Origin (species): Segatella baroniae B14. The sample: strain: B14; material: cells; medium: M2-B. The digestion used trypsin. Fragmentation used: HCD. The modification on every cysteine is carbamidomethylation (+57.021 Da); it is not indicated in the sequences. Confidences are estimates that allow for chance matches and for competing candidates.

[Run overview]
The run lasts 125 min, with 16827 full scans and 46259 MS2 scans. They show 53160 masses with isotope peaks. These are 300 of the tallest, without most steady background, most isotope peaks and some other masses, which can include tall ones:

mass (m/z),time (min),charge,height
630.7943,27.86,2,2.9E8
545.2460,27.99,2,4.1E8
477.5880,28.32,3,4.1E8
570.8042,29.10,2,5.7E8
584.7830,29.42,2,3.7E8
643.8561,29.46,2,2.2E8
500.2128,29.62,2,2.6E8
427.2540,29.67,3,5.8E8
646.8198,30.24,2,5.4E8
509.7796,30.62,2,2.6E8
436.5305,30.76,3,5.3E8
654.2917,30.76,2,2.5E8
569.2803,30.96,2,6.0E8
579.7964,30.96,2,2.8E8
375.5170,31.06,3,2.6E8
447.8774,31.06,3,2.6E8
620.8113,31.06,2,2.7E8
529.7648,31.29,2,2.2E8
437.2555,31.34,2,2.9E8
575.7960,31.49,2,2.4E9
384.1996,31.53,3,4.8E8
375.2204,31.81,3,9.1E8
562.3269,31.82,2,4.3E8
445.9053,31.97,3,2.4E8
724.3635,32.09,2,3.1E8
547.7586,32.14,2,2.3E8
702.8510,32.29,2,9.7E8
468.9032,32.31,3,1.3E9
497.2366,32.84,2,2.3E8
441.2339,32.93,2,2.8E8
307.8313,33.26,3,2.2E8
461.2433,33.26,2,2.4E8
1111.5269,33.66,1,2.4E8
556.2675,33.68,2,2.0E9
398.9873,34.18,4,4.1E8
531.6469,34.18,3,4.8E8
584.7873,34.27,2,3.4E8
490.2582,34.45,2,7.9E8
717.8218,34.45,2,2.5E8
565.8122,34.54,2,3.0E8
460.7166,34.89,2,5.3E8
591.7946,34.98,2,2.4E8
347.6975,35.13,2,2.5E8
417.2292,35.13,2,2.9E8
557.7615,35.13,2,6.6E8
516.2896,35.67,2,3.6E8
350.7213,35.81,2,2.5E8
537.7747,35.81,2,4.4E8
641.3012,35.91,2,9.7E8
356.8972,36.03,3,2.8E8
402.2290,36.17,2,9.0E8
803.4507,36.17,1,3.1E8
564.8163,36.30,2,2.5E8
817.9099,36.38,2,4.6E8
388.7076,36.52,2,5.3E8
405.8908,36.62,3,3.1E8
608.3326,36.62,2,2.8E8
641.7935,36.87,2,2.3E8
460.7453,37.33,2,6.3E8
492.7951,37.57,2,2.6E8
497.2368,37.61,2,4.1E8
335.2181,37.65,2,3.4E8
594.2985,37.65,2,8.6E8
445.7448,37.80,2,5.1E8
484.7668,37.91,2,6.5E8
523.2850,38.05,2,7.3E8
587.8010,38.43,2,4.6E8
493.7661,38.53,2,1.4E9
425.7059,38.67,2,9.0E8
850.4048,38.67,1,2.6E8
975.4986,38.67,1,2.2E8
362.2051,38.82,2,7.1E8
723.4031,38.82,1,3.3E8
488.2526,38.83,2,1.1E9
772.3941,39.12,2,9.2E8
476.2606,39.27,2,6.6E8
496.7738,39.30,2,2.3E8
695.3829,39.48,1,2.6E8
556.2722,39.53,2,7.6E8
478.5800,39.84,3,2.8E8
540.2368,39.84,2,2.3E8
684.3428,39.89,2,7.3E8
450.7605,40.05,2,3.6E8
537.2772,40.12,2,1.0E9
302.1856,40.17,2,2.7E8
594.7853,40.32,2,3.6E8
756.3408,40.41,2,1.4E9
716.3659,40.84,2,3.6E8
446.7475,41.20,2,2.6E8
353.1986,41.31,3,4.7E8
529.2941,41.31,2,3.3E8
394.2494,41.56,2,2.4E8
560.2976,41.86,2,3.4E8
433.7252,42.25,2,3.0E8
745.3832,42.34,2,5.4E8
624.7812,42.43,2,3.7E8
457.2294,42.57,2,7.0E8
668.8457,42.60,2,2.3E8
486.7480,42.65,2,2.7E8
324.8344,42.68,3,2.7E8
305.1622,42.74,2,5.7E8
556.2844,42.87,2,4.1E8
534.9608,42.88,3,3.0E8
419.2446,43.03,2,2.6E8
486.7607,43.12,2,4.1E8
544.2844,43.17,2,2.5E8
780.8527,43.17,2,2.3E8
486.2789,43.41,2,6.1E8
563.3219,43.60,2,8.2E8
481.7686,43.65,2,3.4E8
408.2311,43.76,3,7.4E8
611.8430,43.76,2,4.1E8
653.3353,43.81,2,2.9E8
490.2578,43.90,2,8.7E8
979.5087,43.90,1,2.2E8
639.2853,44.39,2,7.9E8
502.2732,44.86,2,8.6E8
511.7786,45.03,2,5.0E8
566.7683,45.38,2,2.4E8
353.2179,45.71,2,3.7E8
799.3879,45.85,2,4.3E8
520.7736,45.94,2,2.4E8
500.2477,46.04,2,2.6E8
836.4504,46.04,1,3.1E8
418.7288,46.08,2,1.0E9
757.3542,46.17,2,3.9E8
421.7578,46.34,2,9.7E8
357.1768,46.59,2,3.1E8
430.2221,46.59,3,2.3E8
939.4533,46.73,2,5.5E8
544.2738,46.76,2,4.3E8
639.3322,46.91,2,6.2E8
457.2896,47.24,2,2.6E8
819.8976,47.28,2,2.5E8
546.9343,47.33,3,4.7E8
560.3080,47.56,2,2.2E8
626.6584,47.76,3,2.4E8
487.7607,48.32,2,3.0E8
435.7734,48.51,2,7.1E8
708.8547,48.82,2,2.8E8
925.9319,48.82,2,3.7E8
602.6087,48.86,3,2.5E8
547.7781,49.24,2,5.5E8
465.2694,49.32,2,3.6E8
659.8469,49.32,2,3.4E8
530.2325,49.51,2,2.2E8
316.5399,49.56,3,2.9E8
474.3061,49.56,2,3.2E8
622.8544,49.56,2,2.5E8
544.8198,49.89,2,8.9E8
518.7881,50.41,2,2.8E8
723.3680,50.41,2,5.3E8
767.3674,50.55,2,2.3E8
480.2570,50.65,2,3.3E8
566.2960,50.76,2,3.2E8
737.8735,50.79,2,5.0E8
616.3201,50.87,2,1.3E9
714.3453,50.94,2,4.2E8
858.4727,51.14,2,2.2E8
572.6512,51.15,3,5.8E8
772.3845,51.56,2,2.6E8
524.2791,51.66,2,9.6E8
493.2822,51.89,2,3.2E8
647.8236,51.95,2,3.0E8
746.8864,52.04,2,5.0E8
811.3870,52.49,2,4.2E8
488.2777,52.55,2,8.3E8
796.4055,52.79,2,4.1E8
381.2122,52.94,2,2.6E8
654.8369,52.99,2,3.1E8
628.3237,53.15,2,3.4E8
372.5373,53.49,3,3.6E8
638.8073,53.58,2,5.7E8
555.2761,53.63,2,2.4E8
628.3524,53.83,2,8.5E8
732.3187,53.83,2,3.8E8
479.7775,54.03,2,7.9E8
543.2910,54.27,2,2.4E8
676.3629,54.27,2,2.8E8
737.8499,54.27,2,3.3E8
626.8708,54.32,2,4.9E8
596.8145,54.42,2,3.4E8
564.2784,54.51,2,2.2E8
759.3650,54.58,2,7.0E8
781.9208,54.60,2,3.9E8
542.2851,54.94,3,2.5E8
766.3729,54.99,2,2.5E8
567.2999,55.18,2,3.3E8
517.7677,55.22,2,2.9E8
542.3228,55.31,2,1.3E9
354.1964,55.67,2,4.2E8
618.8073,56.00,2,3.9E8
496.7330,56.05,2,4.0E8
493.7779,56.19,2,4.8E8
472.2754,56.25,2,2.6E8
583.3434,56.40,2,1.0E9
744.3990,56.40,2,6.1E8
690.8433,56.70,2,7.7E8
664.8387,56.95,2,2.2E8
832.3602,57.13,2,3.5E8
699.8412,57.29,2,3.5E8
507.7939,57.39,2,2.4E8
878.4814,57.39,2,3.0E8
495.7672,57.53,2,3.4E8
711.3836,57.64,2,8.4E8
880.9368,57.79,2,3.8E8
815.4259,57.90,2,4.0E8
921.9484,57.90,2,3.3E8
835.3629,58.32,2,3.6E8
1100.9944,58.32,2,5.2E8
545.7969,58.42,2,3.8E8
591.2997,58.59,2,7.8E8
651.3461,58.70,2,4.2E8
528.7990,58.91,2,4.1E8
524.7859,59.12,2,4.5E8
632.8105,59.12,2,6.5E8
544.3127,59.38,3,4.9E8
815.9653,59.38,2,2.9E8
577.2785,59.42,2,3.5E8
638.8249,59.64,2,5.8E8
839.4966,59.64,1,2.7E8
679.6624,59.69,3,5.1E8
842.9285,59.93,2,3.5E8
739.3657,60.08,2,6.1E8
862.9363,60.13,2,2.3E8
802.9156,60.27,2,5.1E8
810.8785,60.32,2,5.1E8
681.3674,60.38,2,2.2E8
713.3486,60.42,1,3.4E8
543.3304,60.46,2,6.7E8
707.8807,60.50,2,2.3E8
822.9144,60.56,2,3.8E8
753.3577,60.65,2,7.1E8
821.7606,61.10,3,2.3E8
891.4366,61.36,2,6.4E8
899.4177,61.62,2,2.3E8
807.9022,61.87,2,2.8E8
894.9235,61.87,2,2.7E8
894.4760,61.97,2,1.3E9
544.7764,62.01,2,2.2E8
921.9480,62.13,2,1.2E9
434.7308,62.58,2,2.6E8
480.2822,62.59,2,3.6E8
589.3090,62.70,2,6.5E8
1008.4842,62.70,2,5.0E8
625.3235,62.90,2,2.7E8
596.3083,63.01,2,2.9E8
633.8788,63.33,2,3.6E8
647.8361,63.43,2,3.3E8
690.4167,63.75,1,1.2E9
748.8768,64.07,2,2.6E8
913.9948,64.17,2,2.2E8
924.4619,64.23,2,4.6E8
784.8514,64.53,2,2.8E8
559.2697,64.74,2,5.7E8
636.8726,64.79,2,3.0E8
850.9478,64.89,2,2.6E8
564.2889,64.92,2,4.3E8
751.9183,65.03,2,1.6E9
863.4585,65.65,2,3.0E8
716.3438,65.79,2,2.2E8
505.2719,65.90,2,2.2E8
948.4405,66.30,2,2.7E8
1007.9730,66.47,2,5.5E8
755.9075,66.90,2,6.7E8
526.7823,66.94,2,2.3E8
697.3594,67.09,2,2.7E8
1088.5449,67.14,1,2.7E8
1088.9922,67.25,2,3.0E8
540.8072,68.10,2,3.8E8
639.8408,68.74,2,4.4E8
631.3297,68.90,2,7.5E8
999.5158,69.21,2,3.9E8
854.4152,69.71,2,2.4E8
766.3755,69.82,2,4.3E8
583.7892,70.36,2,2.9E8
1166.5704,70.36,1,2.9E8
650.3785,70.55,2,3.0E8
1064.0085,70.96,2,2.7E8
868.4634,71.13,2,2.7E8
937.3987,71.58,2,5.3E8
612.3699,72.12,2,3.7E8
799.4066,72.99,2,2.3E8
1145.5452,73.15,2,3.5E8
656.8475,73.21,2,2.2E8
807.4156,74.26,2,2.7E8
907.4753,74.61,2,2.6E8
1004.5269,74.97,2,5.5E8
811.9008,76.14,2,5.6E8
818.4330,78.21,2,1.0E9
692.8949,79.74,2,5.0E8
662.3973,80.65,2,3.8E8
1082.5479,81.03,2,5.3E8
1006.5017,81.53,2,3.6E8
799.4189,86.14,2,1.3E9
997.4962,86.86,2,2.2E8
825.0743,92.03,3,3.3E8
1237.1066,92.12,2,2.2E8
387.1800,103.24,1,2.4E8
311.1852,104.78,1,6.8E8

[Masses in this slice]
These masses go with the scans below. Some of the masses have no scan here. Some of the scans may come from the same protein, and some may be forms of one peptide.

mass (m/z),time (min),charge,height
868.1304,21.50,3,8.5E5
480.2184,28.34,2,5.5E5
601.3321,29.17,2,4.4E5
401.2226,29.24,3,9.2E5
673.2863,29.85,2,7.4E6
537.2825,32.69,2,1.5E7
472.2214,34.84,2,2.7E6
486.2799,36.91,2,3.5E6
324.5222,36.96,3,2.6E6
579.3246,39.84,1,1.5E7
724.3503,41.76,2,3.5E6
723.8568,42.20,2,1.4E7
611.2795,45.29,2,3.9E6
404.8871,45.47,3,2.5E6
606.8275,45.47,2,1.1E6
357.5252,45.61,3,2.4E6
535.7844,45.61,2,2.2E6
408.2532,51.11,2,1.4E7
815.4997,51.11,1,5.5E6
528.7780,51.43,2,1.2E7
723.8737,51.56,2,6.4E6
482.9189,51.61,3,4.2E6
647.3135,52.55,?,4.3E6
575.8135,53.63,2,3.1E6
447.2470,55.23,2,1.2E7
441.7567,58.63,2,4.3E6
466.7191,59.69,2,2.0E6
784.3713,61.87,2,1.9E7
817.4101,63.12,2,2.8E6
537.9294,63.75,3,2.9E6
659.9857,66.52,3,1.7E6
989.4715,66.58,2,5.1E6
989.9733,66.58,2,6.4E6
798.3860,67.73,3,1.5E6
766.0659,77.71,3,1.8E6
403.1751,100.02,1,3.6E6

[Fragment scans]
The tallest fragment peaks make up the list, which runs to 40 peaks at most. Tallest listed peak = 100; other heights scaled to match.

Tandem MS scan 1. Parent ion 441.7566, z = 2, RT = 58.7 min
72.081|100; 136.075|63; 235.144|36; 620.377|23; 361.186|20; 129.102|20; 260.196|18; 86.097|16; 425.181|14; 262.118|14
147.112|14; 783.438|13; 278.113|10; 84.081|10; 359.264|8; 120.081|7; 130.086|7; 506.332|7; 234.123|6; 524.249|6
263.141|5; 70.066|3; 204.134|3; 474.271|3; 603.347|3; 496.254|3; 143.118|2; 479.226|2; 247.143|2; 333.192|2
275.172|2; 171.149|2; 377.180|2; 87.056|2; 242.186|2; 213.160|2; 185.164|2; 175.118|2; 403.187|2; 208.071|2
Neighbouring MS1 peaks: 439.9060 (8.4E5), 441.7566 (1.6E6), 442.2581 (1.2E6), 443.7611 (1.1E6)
Peptide candidates:
1. VYNFVLK (0.99)
Protein: Uncharacterized protein (PBR_0497, D8DT03, Segatella baroniae)
Labelled peaks: y1 147.11, y2 260.20, y3 359.26, y4 506.33, y5 620.38, y6 783.44, b2 263.14, b3 377.18, b4 524.25, y1-H2O 129.10, y1-NH3 130.09, y2-H2O 242.19, y5-NH3 603.35, a2 235.14, a4 496.25, internal-VL-CO 185.16, internal-VL 213.16, internal-NF-CO 234.12, internal-FV 247.14, internal-NF 262.12, internal-YN 278.11, internal-NFV 361.19, internal-YNF 425.18, internal-NFVL 474.27, immonium V 72.08, immonium K-NH3 84.08, immonium L/I 86.10, immonium N 87.06, immonium F 120.08, immonium Y 136.08

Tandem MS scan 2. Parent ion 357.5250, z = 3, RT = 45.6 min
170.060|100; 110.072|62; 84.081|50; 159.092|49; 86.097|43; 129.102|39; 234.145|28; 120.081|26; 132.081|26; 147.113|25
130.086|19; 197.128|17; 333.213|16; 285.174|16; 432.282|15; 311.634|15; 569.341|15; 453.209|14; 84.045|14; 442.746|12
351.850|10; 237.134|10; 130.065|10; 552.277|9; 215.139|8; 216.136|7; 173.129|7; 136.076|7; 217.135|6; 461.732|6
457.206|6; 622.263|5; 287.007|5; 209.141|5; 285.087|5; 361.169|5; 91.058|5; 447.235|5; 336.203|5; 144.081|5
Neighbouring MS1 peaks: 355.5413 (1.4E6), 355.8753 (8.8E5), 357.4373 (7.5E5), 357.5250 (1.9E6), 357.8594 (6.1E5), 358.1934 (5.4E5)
Peptide candidates:
1. WDSIHVVSK (0.99)
Protein: Maltodextrin phosphorylase (malP, D8DWT3, Segatella baroniae)
Labelled peaks: y1 147.11, y2 234.15, y3 333.21, y4 432.28, y5 569.34, y5++ 285.17, y8++ 442.75, y1-H2O 129.10, y1-NH3 130.09, y2-H2O 216.14, precursor-NH3+++ 351.85, internal-HV-CO 209.14, internal-HV 237.13, internal-HVV 336.20, internal-DSIH 453.21, immonium K-NH3 84.08, immonium L/I 86.10, immonium H 110.07, immonium W 159.09

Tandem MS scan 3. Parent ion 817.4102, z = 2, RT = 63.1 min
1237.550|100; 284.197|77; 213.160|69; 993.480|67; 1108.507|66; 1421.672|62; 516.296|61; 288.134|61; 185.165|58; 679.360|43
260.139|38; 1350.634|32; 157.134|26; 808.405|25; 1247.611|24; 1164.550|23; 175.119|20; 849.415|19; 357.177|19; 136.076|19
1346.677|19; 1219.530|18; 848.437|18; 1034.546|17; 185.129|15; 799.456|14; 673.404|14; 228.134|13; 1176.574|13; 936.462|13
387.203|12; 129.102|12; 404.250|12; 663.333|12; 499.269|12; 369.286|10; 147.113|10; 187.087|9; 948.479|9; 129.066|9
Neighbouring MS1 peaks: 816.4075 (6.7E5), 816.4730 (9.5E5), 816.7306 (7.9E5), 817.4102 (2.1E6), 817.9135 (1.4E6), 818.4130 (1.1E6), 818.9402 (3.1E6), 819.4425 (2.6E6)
Peptide candidates:
1. IVAIEDGQEYPMIR (0.90)
Protein: Uncharacterized protein (PBR_0497, D8DT03, Segatella baroniae)
Labelled peaks: y1 175.12, y4 516.30, y5 679.36, y6 808.41, y7 936.46, y8 993.48, y9 1108.51, y10 1237.55, y11 1350.63, y12 1421.67, b2 213.16, b3 284.20, y4-NH3 499.27, y10-H2O 1219.53, a2 185.17, internal-AI-CO 157.13, internal-AI 185.13, immonium Y 136.08

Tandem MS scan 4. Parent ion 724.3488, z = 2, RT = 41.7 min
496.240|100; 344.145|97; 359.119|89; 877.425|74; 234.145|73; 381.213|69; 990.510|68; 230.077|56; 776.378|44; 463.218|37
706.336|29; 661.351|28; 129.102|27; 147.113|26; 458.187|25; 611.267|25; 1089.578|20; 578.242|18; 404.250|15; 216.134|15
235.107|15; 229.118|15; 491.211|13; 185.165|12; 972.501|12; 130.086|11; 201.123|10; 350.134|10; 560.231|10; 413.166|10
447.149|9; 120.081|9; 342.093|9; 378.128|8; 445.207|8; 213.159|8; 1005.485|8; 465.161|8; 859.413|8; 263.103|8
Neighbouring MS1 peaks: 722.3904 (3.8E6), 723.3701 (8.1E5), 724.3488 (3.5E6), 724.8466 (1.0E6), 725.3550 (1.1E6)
Peptide candidates:
1. NDEVLTN(+0.98)GAETGVK (0.99)
Protein: Maltodextrin phosphorylase (malP, D8DWT3, Segatella baroniae)
Labelled peaks: y1 147.11, y4 404.25, y7 661.35, y8 776.38, y9 877.43, y10 990.51, y11 1089.58, b2 230.08, b3 359.12, b4 458.19, y1-H2O 129.10, y1-NH3 130.09, y9-H2O 859.41, y10-H2O 972.50, b3-NH3 342.09, internal-VL-CO 185.17, internal-EV-CO 201.12, internal-VL 213.16, internal-EV 229.12, internal-DEV 344.15

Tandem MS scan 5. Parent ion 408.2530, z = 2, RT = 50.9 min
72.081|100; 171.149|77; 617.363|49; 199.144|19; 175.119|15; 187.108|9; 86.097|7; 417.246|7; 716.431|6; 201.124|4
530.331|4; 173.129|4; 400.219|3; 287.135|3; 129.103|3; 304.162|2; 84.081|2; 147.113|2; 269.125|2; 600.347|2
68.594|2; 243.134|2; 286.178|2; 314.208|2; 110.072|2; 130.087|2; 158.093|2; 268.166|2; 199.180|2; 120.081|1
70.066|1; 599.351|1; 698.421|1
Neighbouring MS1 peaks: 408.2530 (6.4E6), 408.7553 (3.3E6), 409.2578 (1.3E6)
Peptide candidates:
1. VVSLLER (0.99)
Protein: Maltodextrin phosphorylase (malP, D8DWT3, Segatella baroniae)
Labelled peaks: y1 175.12, y2 304.16, y3 417.25, y4 530.33, y5 617.36, y6 716.43, b2 199.14, b3 286.18, y1-NH3 158.09, y2-NH3 287.14, y3-NH3 400.22, y5-H2O 599.35, y6-H2O 698.42, b3-H2O 268.17, a2 171.15, internal-SL-CO 173.13, internal-VS 187.11, internal-SL 201.12, internal-LE 243.13, internal-SLL 314.21, immonium V 72.08, immonium L/I 86.10

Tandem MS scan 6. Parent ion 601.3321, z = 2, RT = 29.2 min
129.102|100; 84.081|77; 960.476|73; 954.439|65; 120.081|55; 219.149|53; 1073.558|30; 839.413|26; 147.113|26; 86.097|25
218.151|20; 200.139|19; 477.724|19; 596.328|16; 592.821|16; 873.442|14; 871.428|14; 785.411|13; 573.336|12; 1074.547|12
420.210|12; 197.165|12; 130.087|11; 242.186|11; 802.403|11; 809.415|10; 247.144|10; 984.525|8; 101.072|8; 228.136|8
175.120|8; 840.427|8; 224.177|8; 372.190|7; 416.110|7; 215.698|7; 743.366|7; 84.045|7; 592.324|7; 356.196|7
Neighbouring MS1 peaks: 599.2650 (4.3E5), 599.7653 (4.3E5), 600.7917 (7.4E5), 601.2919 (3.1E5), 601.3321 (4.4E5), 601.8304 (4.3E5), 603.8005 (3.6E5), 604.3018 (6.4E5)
Peptide candidates:
1. KLSANDNQLAK (0.99)
Protein: Maltodextrin phosphorylase (malP, D8DWT3, Segatella baroniae)
Labelled peaks: y1 147.11, y2 218.15, y5 573.34, y7 802.40, y8 873.44, y9 960.48, y10 1073.56, b2 242.19, b7 743.37, b7++ 372.19, b8 871.43, y1-H2O 129.10, y1-NH3 130.09, y2-H2O 200.14, b2-H2O 224.18, precursor-H2O++ 592.32, precursor-NH3++ 592.82, internal-NQL 356.20, immonium Q-NH3 84.05, immonium K-NH3 84.08, immonium L/I 86.10, immonium Q 101.07

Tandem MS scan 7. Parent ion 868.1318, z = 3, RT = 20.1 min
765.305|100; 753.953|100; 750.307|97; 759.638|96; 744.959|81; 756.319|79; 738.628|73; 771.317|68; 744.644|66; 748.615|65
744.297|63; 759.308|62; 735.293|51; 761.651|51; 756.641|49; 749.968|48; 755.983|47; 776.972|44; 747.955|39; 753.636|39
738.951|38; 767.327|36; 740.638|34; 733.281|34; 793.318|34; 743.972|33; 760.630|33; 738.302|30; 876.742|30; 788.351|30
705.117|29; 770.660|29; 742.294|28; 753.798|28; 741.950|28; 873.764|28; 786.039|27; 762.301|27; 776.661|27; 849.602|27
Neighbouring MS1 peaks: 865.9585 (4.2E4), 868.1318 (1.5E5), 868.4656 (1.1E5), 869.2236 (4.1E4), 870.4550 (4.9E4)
Peptide candidates: no confident match

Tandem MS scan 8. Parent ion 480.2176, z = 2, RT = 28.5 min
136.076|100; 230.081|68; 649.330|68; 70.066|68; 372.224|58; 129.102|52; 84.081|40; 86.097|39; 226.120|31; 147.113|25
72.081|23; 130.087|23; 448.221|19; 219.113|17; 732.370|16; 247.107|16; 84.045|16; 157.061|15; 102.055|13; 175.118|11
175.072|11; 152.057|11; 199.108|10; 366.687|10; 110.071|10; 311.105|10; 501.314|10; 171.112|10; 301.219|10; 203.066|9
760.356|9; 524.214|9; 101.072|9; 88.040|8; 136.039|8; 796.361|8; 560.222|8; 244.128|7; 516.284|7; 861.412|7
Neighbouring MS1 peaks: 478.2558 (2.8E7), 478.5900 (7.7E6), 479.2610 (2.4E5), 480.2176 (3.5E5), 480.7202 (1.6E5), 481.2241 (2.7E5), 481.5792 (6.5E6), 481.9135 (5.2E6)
Peptide candidates:
1. YM(+15.99)GGYPQK (0.98)
Protein: Maltodextrin phosphorylase (malP, D8DWT3, Segatella baroniae)
Labelled peaks: y1 147.11, y3 372.22, y6 649.33, y7 796.36, b2 311.11, y1-H2O 129.10, y1-NH3 130.09, y7-CH4SO 732.37, b2-CH4SO 247.11, b5-CH4SO 524.21, precursor-CH4SO++ 448.22, immonium P 70.07, immonium Q-NH3 84.05, immonium K-NH3 84.08, immonium Q 101.07, immonium Y 136.08

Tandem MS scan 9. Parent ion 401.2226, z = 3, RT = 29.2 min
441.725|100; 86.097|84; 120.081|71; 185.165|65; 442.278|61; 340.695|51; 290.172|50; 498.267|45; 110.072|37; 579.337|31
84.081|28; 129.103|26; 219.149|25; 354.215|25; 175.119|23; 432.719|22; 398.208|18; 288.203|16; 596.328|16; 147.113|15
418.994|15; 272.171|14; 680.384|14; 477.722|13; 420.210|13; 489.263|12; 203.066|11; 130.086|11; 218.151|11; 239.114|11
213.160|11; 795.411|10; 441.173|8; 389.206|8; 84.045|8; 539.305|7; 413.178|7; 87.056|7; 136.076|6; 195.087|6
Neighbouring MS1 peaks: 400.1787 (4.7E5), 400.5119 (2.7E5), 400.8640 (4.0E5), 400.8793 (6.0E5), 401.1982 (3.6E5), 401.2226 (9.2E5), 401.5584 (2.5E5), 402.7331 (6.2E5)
Peptide candidates:
1. KLSANDNQLAK (0.60)
Protein: Maltodextrin phosphorylase (malP, D8DWT3, Segatella baroniae), if the peptide is right
Labelled peaks: y1 147.11, y2 218.15, y1-H2O 129.10, y1-NH3 130.09, immonium Q-NH3 84.05, immonium K-NH3 84.08, immonium L/I 86.10, immonium N 87.06

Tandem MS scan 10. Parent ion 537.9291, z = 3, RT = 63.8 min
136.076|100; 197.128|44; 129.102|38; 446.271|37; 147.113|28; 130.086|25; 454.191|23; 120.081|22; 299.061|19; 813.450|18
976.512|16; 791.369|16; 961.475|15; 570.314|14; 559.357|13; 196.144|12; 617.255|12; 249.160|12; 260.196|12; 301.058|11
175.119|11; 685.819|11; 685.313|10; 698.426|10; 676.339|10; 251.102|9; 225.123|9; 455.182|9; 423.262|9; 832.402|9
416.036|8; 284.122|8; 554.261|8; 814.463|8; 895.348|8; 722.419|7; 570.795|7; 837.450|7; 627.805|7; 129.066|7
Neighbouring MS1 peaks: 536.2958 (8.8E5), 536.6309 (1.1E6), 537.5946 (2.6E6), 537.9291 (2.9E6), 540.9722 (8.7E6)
Peptide candidates:
1. QLDDYYDKFYIK selected as M+1 (0.99)
Protein: Maltodextrin phosphorylase (malP, D8DWT3, Segatella baroniae)
Labelled peaks: y1 147.11, y2 260.20, y3 423.26, y5 698.43, y6 813.45, y7 976.51, y9++ 627.81, y10++ 685.31, y1-H2O 129.10, y1-NH3 130.09, b2-NH3 225.12, b4-H2O 454.19, b5-H2O 617.26, b7-H2O 895.35, internal-YDKF 554.26, immonium F 120.08, immonium Y 136.08, y10++ isotope 685.82

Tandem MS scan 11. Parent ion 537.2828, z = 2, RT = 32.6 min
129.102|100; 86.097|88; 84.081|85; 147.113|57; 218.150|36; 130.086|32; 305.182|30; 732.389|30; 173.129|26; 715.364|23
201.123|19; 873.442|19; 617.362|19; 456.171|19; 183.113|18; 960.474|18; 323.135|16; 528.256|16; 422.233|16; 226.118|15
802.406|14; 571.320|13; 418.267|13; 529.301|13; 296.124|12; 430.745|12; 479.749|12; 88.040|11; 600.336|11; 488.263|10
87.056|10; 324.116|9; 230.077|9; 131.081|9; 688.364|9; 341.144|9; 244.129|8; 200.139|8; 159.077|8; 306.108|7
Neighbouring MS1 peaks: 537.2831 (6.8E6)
Compared with scan 6, this peptide measures about 128.10 Da lighter. Shared peaks include scan 6's y1, y2, y7, y8 and y9.
Peptide candidates:
1. LSANDNQLAK (0.99)
Protein: Maltodextrin phosphorylase (malP, D8DWT3, Segatella baroniae)
Labelled peaks: y1 147.11, y2 218.15, y6 688.36, y7 802.41, y8 873.44, y9 960.47, b2 201.12, y1-H2O 129.10, y1-NH3 130.09, y2-H2O 200.14, b2-H2O 183.11, a2 173.13, immonium K-NH3 84.08, immonium L/I 86.10, immonium N 87.06, immonium D 88.04

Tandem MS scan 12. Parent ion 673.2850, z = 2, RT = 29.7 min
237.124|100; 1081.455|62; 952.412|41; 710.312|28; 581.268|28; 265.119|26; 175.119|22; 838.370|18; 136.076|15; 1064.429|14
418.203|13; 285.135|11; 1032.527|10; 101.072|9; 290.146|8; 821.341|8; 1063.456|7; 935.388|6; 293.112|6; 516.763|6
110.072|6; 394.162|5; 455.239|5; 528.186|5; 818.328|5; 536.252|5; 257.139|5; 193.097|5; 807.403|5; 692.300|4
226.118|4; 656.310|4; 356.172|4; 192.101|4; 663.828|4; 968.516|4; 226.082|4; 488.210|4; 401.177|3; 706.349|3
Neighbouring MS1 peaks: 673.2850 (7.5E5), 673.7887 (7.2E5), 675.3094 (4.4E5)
Peptide candidates:
1. TYENQEYQDR (0.99)
Protein: Maltodextrin phosphorylase (malP, D8DWT3, Segatella baroniae)
Labelled peaks: y1 175.12, y2 290.15, y3 418.20, y4 581.27, y5 710.31, y6 838.37, y7 952.41, y8 1081.46, b2 265.12, b3 394.16, y3-NH3 401.18, y5-H2O 692.30, y6-NH3 821.34, y7-NH3 935.39, y8-NH3 1064.43, a2 237.12, internal-YE 293.11, immonium Q 101.07, immonium Y 136.08

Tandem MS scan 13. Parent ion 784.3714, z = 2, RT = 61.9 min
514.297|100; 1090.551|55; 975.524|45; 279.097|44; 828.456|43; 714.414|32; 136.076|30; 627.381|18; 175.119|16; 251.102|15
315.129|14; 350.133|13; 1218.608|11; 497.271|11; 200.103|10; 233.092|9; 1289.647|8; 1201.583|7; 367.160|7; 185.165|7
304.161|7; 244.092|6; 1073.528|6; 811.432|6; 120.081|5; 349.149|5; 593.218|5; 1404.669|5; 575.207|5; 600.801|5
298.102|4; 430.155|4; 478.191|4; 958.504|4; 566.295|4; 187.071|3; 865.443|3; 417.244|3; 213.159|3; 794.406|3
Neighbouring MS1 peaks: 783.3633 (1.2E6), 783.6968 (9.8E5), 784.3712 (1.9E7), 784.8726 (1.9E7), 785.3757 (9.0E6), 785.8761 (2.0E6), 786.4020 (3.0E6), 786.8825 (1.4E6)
Peptide candidates:
1. YDAQDFNSLPIER (0.99)
Protein: Maltodextrin phosphorylase (malP, D8DWT3, Segatella baroniae)
Labelled peaks: y1 175.12, y2 304.16, y3 417.24, y4 514.30, y5 627.38, y6 714.41, y7 828.46, y8 975.52, y9 1090.55, y10 1218.61, y11 1289.65, y12 1404.67, b2 279.10, b3 350.13, b4 478.19, b5 593.22, y4-NH3 497.27, y7-NH3 811.43, y8-NH3 958.50, y9-NH3 1073.53, y10-NH3 1201.58, y10-H2O++ 600.80, b5-H2O 575.21, a2 251.10, internal-DA 187.07, internal-AQ 200.10, internal-QD 244.09, internal-DAQ 315.13, internal-FNS 349.15, internal-DAQD 430.16, immonium F 120.08, immonium Y 136.08

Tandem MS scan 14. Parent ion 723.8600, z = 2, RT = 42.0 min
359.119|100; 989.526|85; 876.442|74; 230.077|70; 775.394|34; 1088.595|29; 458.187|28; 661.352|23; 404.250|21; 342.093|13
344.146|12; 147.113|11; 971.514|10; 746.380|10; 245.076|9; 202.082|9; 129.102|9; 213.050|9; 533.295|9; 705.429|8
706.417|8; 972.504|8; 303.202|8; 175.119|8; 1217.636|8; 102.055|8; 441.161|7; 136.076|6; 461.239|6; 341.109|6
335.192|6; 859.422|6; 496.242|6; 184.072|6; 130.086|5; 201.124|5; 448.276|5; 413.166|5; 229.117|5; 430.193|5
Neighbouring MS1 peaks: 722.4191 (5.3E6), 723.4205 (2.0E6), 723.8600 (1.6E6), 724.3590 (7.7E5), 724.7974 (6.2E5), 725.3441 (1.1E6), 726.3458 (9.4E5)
Compared with scan 4, this peptide measures about 0.98 Da lighter. Recurring here: scan 4's b2, b3, b4, y1, y4 and y7. Moved by the same mass: that scan's y8 to 775.39, y9 to 876.44, y10 to 989.53, y11 to 1088.60.
Peptide candidates:
1. NDEVLTNGAETGVK (0.99)
Protein: Maltodextrin phosphorylase (malP, D8DWT3, Segatella baroniae)
Labelled peaks: y1 147.11, y3 303.20, y4 404.25, y5 533.30, y7 661.35, y8 775.39, y9 876.44, y10 989.53, y11 1088.60, y12 1217.64, b2 230.08, b3 359.12, b4 458.19, y1-H2O 129.10, y1-NH3 130.09, y9-NH3 859.42, y10-H2O 971.51, y10-NH3 972.50, b2-NH3 213.05, b3-H2O 341.11, b3-NH3 342.09, b4-NH3 441.16, a2 202.08, a4 430.19, internal-EV-CO 201.12, internal-EV 229.12, internal-DE 245.08, internal-DEV 344.15, immonium E 102.06

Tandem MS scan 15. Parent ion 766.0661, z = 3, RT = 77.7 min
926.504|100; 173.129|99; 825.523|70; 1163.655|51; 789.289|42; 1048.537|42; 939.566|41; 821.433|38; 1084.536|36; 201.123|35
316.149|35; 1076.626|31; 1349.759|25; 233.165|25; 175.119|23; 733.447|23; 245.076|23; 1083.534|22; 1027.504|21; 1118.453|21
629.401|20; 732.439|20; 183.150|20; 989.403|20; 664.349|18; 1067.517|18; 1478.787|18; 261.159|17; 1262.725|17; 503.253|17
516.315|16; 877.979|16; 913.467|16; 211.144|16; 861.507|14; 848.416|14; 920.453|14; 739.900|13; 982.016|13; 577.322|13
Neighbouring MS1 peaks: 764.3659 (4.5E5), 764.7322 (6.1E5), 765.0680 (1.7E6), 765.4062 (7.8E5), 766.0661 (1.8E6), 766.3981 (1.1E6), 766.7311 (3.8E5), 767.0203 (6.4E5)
Peptide candidates:
1. SLDEPLYESVSHNPVLLLDR (0.99)
Protein: Maltodextrin phosphorylase (malP, D8DWT3, Segatella baroniae)
Labelled peaks: y1 175.12, y4 516.32, y5 629.40, y7 825.52, y8 939.57, y9 1076.63, y10 1163.66, y11 1262.73, y12 1349.76, y13 1478.79, y13++ 739.90, y14++ 821.43, y15++ 877.98, y16++ 926.50, y18++ 1048.54, b2 201.12, b3 316.15, y17-H2O++ 982.02, a2 173.13, internal-PL-CO 183.15, internal-PL 211.14, internal-DE 245.08, internal-EPLY 503.25

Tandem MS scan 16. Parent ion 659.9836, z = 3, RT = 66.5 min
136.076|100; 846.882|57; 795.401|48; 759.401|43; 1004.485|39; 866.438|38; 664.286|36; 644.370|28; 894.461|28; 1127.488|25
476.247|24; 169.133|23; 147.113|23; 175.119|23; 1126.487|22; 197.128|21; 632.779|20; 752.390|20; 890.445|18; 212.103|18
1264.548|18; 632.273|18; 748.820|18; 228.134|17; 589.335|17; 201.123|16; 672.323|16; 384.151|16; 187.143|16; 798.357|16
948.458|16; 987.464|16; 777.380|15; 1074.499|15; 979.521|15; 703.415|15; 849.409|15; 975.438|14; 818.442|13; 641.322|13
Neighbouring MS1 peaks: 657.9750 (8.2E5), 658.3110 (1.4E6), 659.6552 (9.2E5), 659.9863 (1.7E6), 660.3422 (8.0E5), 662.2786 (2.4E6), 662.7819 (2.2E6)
Peptide candidates:
1. YGYFTQTLNMDGQQIAK (0.90)
Protein: Maltodextrin phosphorylase (malP, D8DWT3, Segatella baroniae)
Labelled peaks: y1 147.11, y6 644.37, y7 759.40, y8 890.45, y9 1004.49, b5 632.27, y2-NH3 201.12, y9-NH3 987.46, immonium Y 136.08

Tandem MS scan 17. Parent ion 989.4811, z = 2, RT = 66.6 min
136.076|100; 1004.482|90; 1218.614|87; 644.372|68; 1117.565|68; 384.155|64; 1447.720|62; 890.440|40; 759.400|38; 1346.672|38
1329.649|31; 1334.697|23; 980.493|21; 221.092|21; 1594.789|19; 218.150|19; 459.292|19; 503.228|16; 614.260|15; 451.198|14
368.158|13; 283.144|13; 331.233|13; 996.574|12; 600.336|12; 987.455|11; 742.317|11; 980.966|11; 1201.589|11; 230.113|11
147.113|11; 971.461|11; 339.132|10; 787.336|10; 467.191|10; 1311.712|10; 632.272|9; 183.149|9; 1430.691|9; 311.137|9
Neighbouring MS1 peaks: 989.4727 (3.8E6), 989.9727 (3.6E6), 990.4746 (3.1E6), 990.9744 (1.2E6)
The same neutral mass as scan 16, in a different charge state and at about the same time. The peaks in common include scan 16's b5, y1, y6, y7, y8 and y9.
Peptide candidates:
1. YGYFTQTLNMDGQQIAK (0.90)
Protein: Maltodextrin phosphorylase (malP, D8DWT3, Segatella baroniae)
Labelled peaks: y1 147.11, y2 218.15, y3 331.23, y4 459.29, y6 644.37, y7 759.40, y8 890.44, y9 1004.48, y10 1117.57, y11 1218.61, y12 1346.67, y13 1447.72, y14 1594.79, b2 221.09, b3 384.16, b5 632.27, y9-NH3 987.46, y11-NH3 1201.59, y12-NH3 1329.65, y13-NH3 1430.69, b5-H2O 614.26, b6-H2O 742.32, precursor-NH3++ 980.97, internal-TQ 230.11, internal-YF-CO 283.14, internal-YF 311.14, internal-GYF 368.16, immonium Y 136.08

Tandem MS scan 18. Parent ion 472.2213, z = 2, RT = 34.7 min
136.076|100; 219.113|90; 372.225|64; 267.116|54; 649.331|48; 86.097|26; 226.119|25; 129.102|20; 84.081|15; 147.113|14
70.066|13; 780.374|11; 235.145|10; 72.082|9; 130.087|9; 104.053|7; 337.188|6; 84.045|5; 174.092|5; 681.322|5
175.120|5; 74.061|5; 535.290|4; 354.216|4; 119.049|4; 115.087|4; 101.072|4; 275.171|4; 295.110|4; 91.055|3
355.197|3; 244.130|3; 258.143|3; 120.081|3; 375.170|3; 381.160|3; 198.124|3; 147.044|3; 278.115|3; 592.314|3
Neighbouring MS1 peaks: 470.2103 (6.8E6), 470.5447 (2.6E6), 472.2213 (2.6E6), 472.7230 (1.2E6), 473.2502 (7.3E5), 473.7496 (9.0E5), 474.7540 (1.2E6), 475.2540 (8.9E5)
Relative to scan 8, this peptide measures about 15.99 Da lighter. Shared peaks include that scan's y1, y3 and y6. Moved by the same mass: scan 8's b2 to 295.11, y7 to 780.37.
Peptide candidates:
1. YMGGYPQK (0.99)
Protein: Maltodextrin phosphorylase (malP, D8DWT3, Segatella baroniae)
Labelled peaks: y1 147.11, y2 275.17, y3 372.23, y4 535.29, y5 592.31, y6 649.33, y7 780.37, b2 295.11, y1-H2O 129.10, y1-NH3 130.09, y2-NH3 258.14, y3-H2O 354.22, y3-NH3 355.20, a2 267.12, internal-PQ-CO 198.12, internal-PQ 226.12, internal-GGY 278.12, immonium P 70.07, immonium Q-NH3 84.05, immonium K-NH3 84.08, immonium Q 101.07, immonium M 104.05, immonium Y 136.08

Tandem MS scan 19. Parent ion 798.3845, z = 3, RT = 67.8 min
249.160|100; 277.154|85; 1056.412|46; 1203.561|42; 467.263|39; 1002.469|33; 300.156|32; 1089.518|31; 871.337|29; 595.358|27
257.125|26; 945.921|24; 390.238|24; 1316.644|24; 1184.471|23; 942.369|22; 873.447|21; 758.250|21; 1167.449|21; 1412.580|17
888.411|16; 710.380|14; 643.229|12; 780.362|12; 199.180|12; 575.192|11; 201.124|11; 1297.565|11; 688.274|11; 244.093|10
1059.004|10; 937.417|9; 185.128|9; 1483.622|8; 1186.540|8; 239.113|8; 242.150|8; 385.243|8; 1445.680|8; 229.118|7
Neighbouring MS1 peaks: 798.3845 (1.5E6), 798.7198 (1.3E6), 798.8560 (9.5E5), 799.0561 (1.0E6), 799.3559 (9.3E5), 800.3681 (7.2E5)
Peptide candidates:
1. LYLLDTDNELNSEYDKPITH (0.99)
Protein: Maltodextrin phosphorylase (malP, D8DWT3, Segatella baroniae)
Labelled peaks: y2 257.13, y4 467.26, y5 595.36, y6 710.38, y7 873.45, y9 1089.52, y10 1203.56, y11 1316.64, y12 1445.68, y13++ 780.36, y15++ 888.41, y16++ 945.92, y18++ 1059.00, b2 277.15, b3 390.24, y2-H2O 239.11, y10-NH3 1186.54, y16-NH3++ 937.42, a2 249.16, internal-LD-CO 201.12, internal-LD 229.12, internal-NE 244.09

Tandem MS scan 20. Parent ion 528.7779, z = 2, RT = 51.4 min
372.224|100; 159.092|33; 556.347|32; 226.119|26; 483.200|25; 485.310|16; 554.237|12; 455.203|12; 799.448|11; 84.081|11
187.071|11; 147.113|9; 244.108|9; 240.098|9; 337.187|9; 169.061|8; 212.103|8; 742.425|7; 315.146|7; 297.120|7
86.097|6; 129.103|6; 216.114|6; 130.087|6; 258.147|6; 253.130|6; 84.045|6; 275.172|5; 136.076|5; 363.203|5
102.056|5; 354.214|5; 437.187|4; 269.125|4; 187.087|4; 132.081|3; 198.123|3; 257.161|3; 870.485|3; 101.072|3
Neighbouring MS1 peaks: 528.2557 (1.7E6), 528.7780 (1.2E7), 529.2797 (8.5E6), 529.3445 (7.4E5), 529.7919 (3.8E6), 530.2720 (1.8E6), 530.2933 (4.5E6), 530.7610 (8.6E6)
Peptide candidates:
1. EGAGWALPQK (0.99)
Protein: Maltodextrin phosphorylase (malP, D8DWT3, Segatella baroniae)
Labelled peaks: y1 147.11, y2 275.17, y3 372.22, y4 485.31, y5 556.35, y6 742.43, y7 799.45, y8 870.49, b2 187.07, y1-H2O 129.10, y1-NH3 130.09, y2-H2O 257.16, y2-NH3 258.15, y3-H2O 354.21, y6-NH3++ 363.20, b2-H2O 169.06, b3-H2O 240.10, b4-H2O 297.12, b5-H2O 483.20, b6-H2O 554.24, a1 102.06, internal-PQ-CO 198.12, internal-GW-CO 216.11, internal-PQ 226.12, internal-GW 244.11, internal-AGW 315.15, immonium E-H2O 84.05, immonium K-NH3 84.08, immonium L/I 86.10, immonium Q 101.07, immonium W 159.09

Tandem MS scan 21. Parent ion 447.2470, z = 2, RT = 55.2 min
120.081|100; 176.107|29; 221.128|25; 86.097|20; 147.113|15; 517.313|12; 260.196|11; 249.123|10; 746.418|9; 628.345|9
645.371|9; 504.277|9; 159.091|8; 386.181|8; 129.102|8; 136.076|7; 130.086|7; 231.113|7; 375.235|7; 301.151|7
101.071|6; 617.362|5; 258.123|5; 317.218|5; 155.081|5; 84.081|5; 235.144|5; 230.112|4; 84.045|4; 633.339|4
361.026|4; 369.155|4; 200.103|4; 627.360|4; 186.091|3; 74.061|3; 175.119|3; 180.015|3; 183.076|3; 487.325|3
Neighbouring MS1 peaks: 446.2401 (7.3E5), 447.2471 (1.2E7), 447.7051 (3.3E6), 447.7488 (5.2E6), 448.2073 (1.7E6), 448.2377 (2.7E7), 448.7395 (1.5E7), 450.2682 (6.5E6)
Peptide candidates:
1. FTQAWLK (0.99)
Protein: Maltodextrin phosphorylase (malP, D8DWT3, Segatella baroniae)
Labelled peaks: y1 147.11, y2 260.20, y4 517.31, y5 645.37, y6 746.42, b2 249.12, y1-H2O 129.10, y1-NH3 130.09, y5-NH3 628.35, b2-H2O 231.11, a2 221.13, internal-QA 200.10, internal-TQ 230.11, internal-AW 258.12, internal-TQA 301.15, internal-QAW 386.18, immonium T 74.06, immonium Q-NH3 84.05, immonium K-NH3 84.08, immonium L/I 86.10, immonium Q 101.07, immonium F 120.08, immonium W 159.09

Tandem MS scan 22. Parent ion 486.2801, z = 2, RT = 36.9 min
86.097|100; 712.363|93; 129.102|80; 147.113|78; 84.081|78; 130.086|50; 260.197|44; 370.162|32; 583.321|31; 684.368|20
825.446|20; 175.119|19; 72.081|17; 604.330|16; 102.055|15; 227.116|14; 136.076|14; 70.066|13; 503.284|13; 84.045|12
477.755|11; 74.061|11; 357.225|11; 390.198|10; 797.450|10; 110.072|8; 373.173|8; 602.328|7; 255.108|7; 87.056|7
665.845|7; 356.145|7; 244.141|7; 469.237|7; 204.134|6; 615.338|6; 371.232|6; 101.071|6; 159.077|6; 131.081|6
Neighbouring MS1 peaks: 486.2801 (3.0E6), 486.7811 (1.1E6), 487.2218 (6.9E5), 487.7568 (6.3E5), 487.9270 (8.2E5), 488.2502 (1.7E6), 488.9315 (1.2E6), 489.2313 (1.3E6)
Peptide candidates:
1. SRLPEELK (0.99)
Protein: Maltodextrin phosphorylase (malP, D8DWT3, Segatella baroniae)
Labelled peaks: y1 147.11, y2 260.20, y5 615.34, b2 244.14, b3 357.23, b5 583.32, b6 712.36, b7 825.45, y1-H2O 129.10, y1-NH3 130.09, y3-H2O 371.23, b2-NH3 227.12, a6 684.37, a7 797.45, internal-PEE 356.15, immonium P 70.07, immonium E-H2O 84.05, immonium K-NH3 84.08, immonium L/I 86.10, immonium E 102.06

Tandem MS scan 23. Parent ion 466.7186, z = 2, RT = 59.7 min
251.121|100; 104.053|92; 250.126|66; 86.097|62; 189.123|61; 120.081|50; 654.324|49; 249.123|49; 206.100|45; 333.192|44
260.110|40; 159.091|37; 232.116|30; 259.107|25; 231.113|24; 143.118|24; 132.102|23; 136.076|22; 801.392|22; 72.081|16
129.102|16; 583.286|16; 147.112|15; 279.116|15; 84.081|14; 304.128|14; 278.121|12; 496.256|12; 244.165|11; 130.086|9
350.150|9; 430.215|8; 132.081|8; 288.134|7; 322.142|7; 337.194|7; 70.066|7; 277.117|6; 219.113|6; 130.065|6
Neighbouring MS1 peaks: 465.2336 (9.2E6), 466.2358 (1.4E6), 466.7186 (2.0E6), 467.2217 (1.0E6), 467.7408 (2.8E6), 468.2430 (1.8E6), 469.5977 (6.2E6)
Peptide candidates:
1. MFASYWK (0.99)
Protein: Maltodextrin phosphorylase (malP, D8DWT3, Segatella baroniae)
Labelled peaks: y1 147.11, y2 333.19, y3 496.26, y4 583.29, y5 654.32, y6 801.39, b2 279.12, b3 350.15, y1-H2O 129.10, y1-NH3 130.09, a2 251.12, internal-FA 219.11, internal-ASY-H2O 304.13, internal-ASY 322.14, immonium K-NH3 84.08, immonium M 104.05, immonium F 120.08, immonium Y 136.08, immonium W 159.09

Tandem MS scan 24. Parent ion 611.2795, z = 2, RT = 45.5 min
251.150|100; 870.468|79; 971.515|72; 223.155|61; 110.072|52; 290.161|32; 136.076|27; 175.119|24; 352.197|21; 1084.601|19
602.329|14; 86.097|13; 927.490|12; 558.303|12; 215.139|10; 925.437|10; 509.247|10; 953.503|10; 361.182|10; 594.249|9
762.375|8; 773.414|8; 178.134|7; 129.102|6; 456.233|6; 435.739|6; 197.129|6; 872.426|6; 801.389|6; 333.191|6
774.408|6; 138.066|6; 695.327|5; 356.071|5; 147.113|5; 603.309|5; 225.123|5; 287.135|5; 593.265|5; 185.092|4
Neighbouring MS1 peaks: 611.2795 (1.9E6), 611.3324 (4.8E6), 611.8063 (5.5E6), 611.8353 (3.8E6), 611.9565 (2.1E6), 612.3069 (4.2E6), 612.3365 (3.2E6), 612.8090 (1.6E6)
Peptide candidates:
1. ADYANEPQWK (0.90)
Protein: Maltodextrin phosphorylase (malP, D8DWT3, Segatella baroniae)
Labelled peaks: y1 147.11, y2 333.19, y4 558.30, y6 801.39, y7 872.43, y1-H2O 129.10, y8-H2O++ 509.25, immonium Y 136.08

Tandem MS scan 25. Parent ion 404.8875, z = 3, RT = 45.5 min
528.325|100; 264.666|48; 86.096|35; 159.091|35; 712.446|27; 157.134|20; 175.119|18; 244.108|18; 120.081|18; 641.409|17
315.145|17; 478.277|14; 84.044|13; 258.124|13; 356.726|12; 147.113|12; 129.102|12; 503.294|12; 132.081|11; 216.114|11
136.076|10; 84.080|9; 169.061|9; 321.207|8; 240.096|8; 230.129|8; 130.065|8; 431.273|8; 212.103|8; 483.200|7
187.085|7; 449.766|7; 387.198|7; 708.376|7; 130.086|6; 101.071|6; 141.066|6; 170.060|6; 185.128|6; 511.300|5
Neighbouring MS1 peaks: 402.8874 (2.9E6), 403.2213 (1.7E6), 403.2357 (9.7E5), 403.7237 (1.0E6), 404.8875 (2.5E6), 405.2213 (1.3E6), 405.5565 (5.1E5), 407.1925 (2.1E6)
Against scan 20, the neutral mass is about 156.10 Da heavier. Moved by the same mass: that scan's y2 to 431.27 (y3 here), y3 to 528.33 (y4 here), y4 to 641.41 (y5 here), y5 to 712.45 (y6 here).
Peptide candidates:
1. EGAGWALPQKR (0.99)
Protein: Maltodextrin phosphorylase (malP, D8DWT3, Segatella baroniae)
Labelled peaks: y1 175.12, y3 431.27, y4 528.33, y4++ 264.67, y5 641.41, y5++ 321.21, y6 712.45, y6++ 356.73, y7++ 449.77, y8++ 478.28, y4-NH3 511.30, b2-H2O 169.06, b3-H2O 240.10, b5-H2O 483.20, internal-AL-CO 157.13, internal-AL 185.13, internal-GW-CO 216.11, internal-WA-CO 230.13, internal-GW 244.11, internal-WA 258.12, internal-AGW 315.15, immonium E-H2O 84.04, immonium K-NH3 84.08, immonium L/I 86.10, immonium Q 101.07, immonium W 159.09

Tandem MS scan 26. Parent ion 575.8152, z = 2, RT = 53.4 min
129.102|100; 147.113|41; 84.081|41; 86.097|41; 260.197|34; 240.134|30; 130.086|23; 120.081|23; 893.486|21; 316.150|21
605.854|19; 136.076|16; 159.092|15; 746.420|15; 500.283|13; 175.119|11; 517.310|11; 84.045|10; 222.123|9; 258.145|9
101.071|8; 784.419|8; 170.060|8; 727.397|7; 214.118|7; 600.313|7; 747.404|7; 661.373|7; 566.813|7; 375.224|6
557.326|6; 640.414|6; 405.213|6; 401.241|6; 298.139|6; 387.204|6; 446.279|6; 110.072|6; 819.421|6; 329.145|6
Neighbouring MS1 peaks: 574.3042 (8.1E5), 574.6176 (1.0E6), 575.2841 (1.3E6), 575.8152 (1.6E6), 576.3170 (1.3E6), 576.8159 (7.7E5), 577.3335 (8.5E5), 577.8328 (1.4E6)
Relative to scan 21, this peptide measures about 257.14 Da heavier. The peaks in common include scan 21's y1, y2, y4 and y6.
Peptide candidates:
1. EKFTQAWLK (0.99)
Protein: Maltodextrin phosphorylase (malP, D8DWT3, Segatella baroniae)
Labelled peaks: y1 147.11, y2 260.20, y3 446.28, y4 517.31, y6 746.42, y7 893.49, b2 258.15, b3 405.21, y1-H2O 129.10, y1-NH3 130.09, y4-NH3 500.28, b2-H2O 240.13, b3-H2O 387.20, precursor-H2O++ 566.81, immonium E-H2O 84.05, immonium K-NH3 84.08, immonium L/I 86.10, immonium Q 101.07, immonium F 120.08, immonium W 159.09

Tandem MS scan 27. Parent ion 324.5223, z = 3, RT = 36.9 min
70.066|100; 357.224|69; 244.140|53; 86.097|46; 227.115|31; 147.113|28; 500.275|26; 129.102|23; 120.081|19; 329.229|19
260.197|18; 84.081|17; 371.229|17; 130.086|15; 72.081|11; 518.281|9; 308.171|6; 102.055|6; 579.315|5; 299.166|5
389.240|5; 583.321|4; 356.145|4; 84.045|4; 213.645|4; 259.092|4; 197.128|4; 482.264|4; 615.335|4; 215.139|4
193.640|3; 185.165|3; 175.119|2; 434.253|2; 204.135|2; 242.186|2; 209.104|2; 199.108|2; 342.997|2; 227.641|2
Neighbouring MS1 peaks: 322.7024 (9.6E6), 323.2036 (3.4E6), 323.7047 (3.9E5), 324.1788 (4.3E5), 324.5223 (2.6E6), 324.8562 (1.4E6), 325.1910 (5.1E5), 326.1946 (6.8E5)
The same neutral mass as scan 22, at another charge and at about the same time. Shared peaks include that scan's b2, b3, b5, y1, y2 and y5.
Peptide candidates:
1. SRLPEELK (0.99)
Protein: Maltodextrin phosphorylase (malP, D8DWT3, Segatella baroniae)
Labelled peaks: y1 147.11, y2 260.20, y3 389.24, y4 518.28, y5 615.34, y5++ 308.17, b2 244.14, b3 357.22, b4++ 227.64, b5 583.32, y1-H2O 129.10, y1-NH3 130.09, y2-H2O 242.19, y3-H2O 371.23, y4-H2O 500.28, y5-H2O++ 299.17, y7-NH3++ 434.25, b2-NH3 227.12, a3 329.23, internal-EE 259.09, internal-PEE 356.15, immonium P 70.07, immonium E-H2O 84.05, immonium K-NH3 84.08, immonium L/I 86.10, immonium E 102.06

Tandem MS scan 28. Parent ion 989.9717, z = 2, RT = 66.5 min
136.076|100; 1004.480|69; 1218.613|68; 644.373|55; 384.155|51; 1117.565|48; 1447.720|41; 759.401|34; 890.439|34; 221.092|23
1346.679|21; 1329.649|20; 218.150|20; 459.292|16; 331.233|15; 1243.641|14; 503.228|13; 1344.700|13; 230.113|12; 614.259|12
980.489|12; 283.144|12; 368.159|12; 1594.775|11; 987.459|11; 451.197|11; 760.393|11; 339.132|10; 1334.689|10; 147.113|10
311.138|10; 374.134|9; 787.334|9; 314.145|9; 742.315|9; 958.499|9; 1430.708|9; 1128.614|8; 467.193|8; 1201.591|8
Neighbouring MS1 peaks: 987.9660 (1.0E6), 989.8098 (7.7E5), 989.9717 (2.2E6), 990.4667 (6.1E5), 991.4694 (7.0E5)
Peptide candidates:
1. YGYFTQTLNMDGQQIAK selected as M+1 (0.99)
Protein: Maltodextrin phosphorylase (malP, D8DWT3, Segatella baroniae)
Labelled peaks: y1 147.11, y2 218.15, y3 331.23, y4 459.29, y6 644.37, y7 759.40, y8 890.44, y9 1004.48, y10 1117.57, y11 1218.61, y12 1346.68, y13 1447.72, y14 1594.78, b2 221.09, b3 384.16, y9-NH3 987.46, y11-NH3 1201.59, y12-NH3 1329.65, b5-H2O 614.26, b6-H2O 742.32, internal-TQ 230.11, internal-YF-CO 283.14, internal-YF 311.14, internal-GQQ 314.15, internal-GYF 368.16, immonium Y 136.08

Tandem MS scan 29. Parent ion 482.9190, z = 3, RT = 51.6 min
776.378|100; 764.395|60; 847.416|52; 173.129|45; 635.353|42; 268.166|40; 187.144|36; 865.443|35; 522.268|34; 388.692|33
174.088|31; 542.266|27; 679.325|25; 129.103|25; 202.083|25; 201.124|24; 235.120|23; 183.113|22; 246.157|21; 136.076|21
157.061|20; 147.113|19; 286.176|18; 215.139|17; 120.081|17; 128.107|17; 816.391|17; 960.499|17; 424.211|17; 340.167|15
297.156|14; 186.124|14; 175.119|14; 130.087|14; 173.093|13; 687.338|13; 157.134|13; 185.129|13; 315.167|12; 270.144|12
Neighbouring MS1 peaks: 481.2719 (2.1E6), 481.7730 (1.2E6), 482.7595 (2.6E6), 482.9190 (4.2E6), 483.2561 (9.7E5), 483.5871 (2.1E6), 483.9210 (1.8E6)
Peptide candidates:
1. NSIATIAPHYTMK (0.99)
Protein: Maltodextrin phosphorylase (malP, D8DWT3, Segatella baroniae)
Labelled peaks: y1 147.11, y4 542.27, y5 679.33, y5++ 340.17, y6 776.38, y6++ 388.69, y7 847.42, y7++ 424.21, y8 960.50, b2 202.08, b3 315.17, y1-H2O 129.10, y1-NH3 130.09, y9-H2O++ 522.27, b3-H2O 297.16, a2 174.09, internal-IA-CO 157.13, internal-AT 173.09, internal-SI-CO 173.13, internal-SI-H2O 183.11, internal-IA 185.13, internal-TI-CO 187.14, internal-SI 201.12, internal-TI 215.14, internal-PH 235.12, internal-IAT-H2O 268.17, internal-IAT 286.18, immonium Y 136.08

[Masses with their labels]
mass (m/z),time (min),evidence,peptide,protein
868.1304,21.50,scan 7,not assigned,-
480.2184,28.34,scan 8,YM(+15.99)GGYPQK,malP
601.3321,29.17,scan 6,KLSANDNQLAK,malP
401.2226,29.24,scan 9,KLSANDNQLAK (uncertain),"malP, if the peptide is right"
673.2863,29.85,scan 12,TYENQEYQDR,malP
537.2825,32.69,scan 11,LSANDNQLAK,malP
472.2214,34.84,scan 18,YMGGYPQK,malP
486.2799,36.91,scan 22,SRLPEELK,malP
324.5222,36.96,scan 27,SRLPEELK,malP
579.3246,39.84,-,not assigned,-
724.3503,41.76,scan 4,NDEVLTN(+0.98)GAETGVK,malP
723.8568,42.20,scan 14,NDEVLTNGAETGVK,malP
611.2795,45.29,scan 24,ADYANEPQWK,malP
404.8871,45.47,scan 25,EGAGWALPQKR,malP
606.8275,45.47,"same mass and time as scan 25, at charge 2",EGAGWALPQKR,malP
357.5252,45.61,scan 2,WDSIHVVSK,malP
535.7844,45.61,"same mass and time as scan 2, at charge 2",WDSIHVVSK,malP
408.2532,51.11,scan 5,VVSLLER,malP
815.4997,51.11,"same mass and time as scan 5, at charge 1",VVSLLER,malP
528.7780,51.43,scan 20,EGAGWALPQK,malP
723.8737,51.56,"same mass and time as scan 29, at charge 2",NSIATIAPHYTMK,malP
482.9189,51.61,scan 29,NSIATIAPHYTMK,malP
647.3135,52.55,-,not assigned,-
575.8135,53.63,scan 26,EKFTQAWLK,malP
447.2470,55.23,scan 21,FTQAWLK,malP
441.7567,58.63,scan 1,VYNFVLK,Uncharacterized protein (D8DT03)
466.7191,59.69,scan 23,MFASYWK,malP
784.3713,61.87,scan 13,YDAQDFNSLPIER,malP
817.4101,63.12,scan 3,IVAIEDGQEYPMIR,Uncharacterized protein (D8DT03)
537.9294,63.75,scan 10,QLDDYYDKFYIK selected as M+1,malP
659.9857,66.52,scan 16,YGYFTQTLNMDGQQIAK,malP
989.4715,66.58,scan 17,YGYFTQTLNMDGQQIAK,malP
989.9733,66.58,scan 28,YGYFTQTLNMDGQQIAK selected as M+1,malP
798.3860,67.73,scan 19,LYLLDTDNELNSEYDKPITH,malP
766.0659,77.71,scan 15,SLDEPLYESVSHNPVLLLDR,malP
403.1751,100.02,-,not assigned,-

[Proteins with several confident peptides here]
- Scans 1 and 3: 2 peptides of Uncharacterized protein (PBR_0497, D8DT03, Segatella baroniae). These scans cover residues 146-152 and 491-504 of its 653 residues.
- Scans 2, 4, 5, 6, 8, 10, 11, 12, 13, 14, 15, 16, 17, 18, 19, 20, 21, 22, 23, 24, 25, 26, 27, 28 and 29: 20 peptides of Maltodextrin phosphorylase (malP, D8DWT3, Segatella baroniae). These scans cover residues 5-14, 20-27, 50-69, 157-186, 220-239, 333-340, 390-396, 472-480, 488-494, 630-650, 686-698, 700-711, 718-728 and 741-763 of its 853 residues. Scan 9 may belong here too.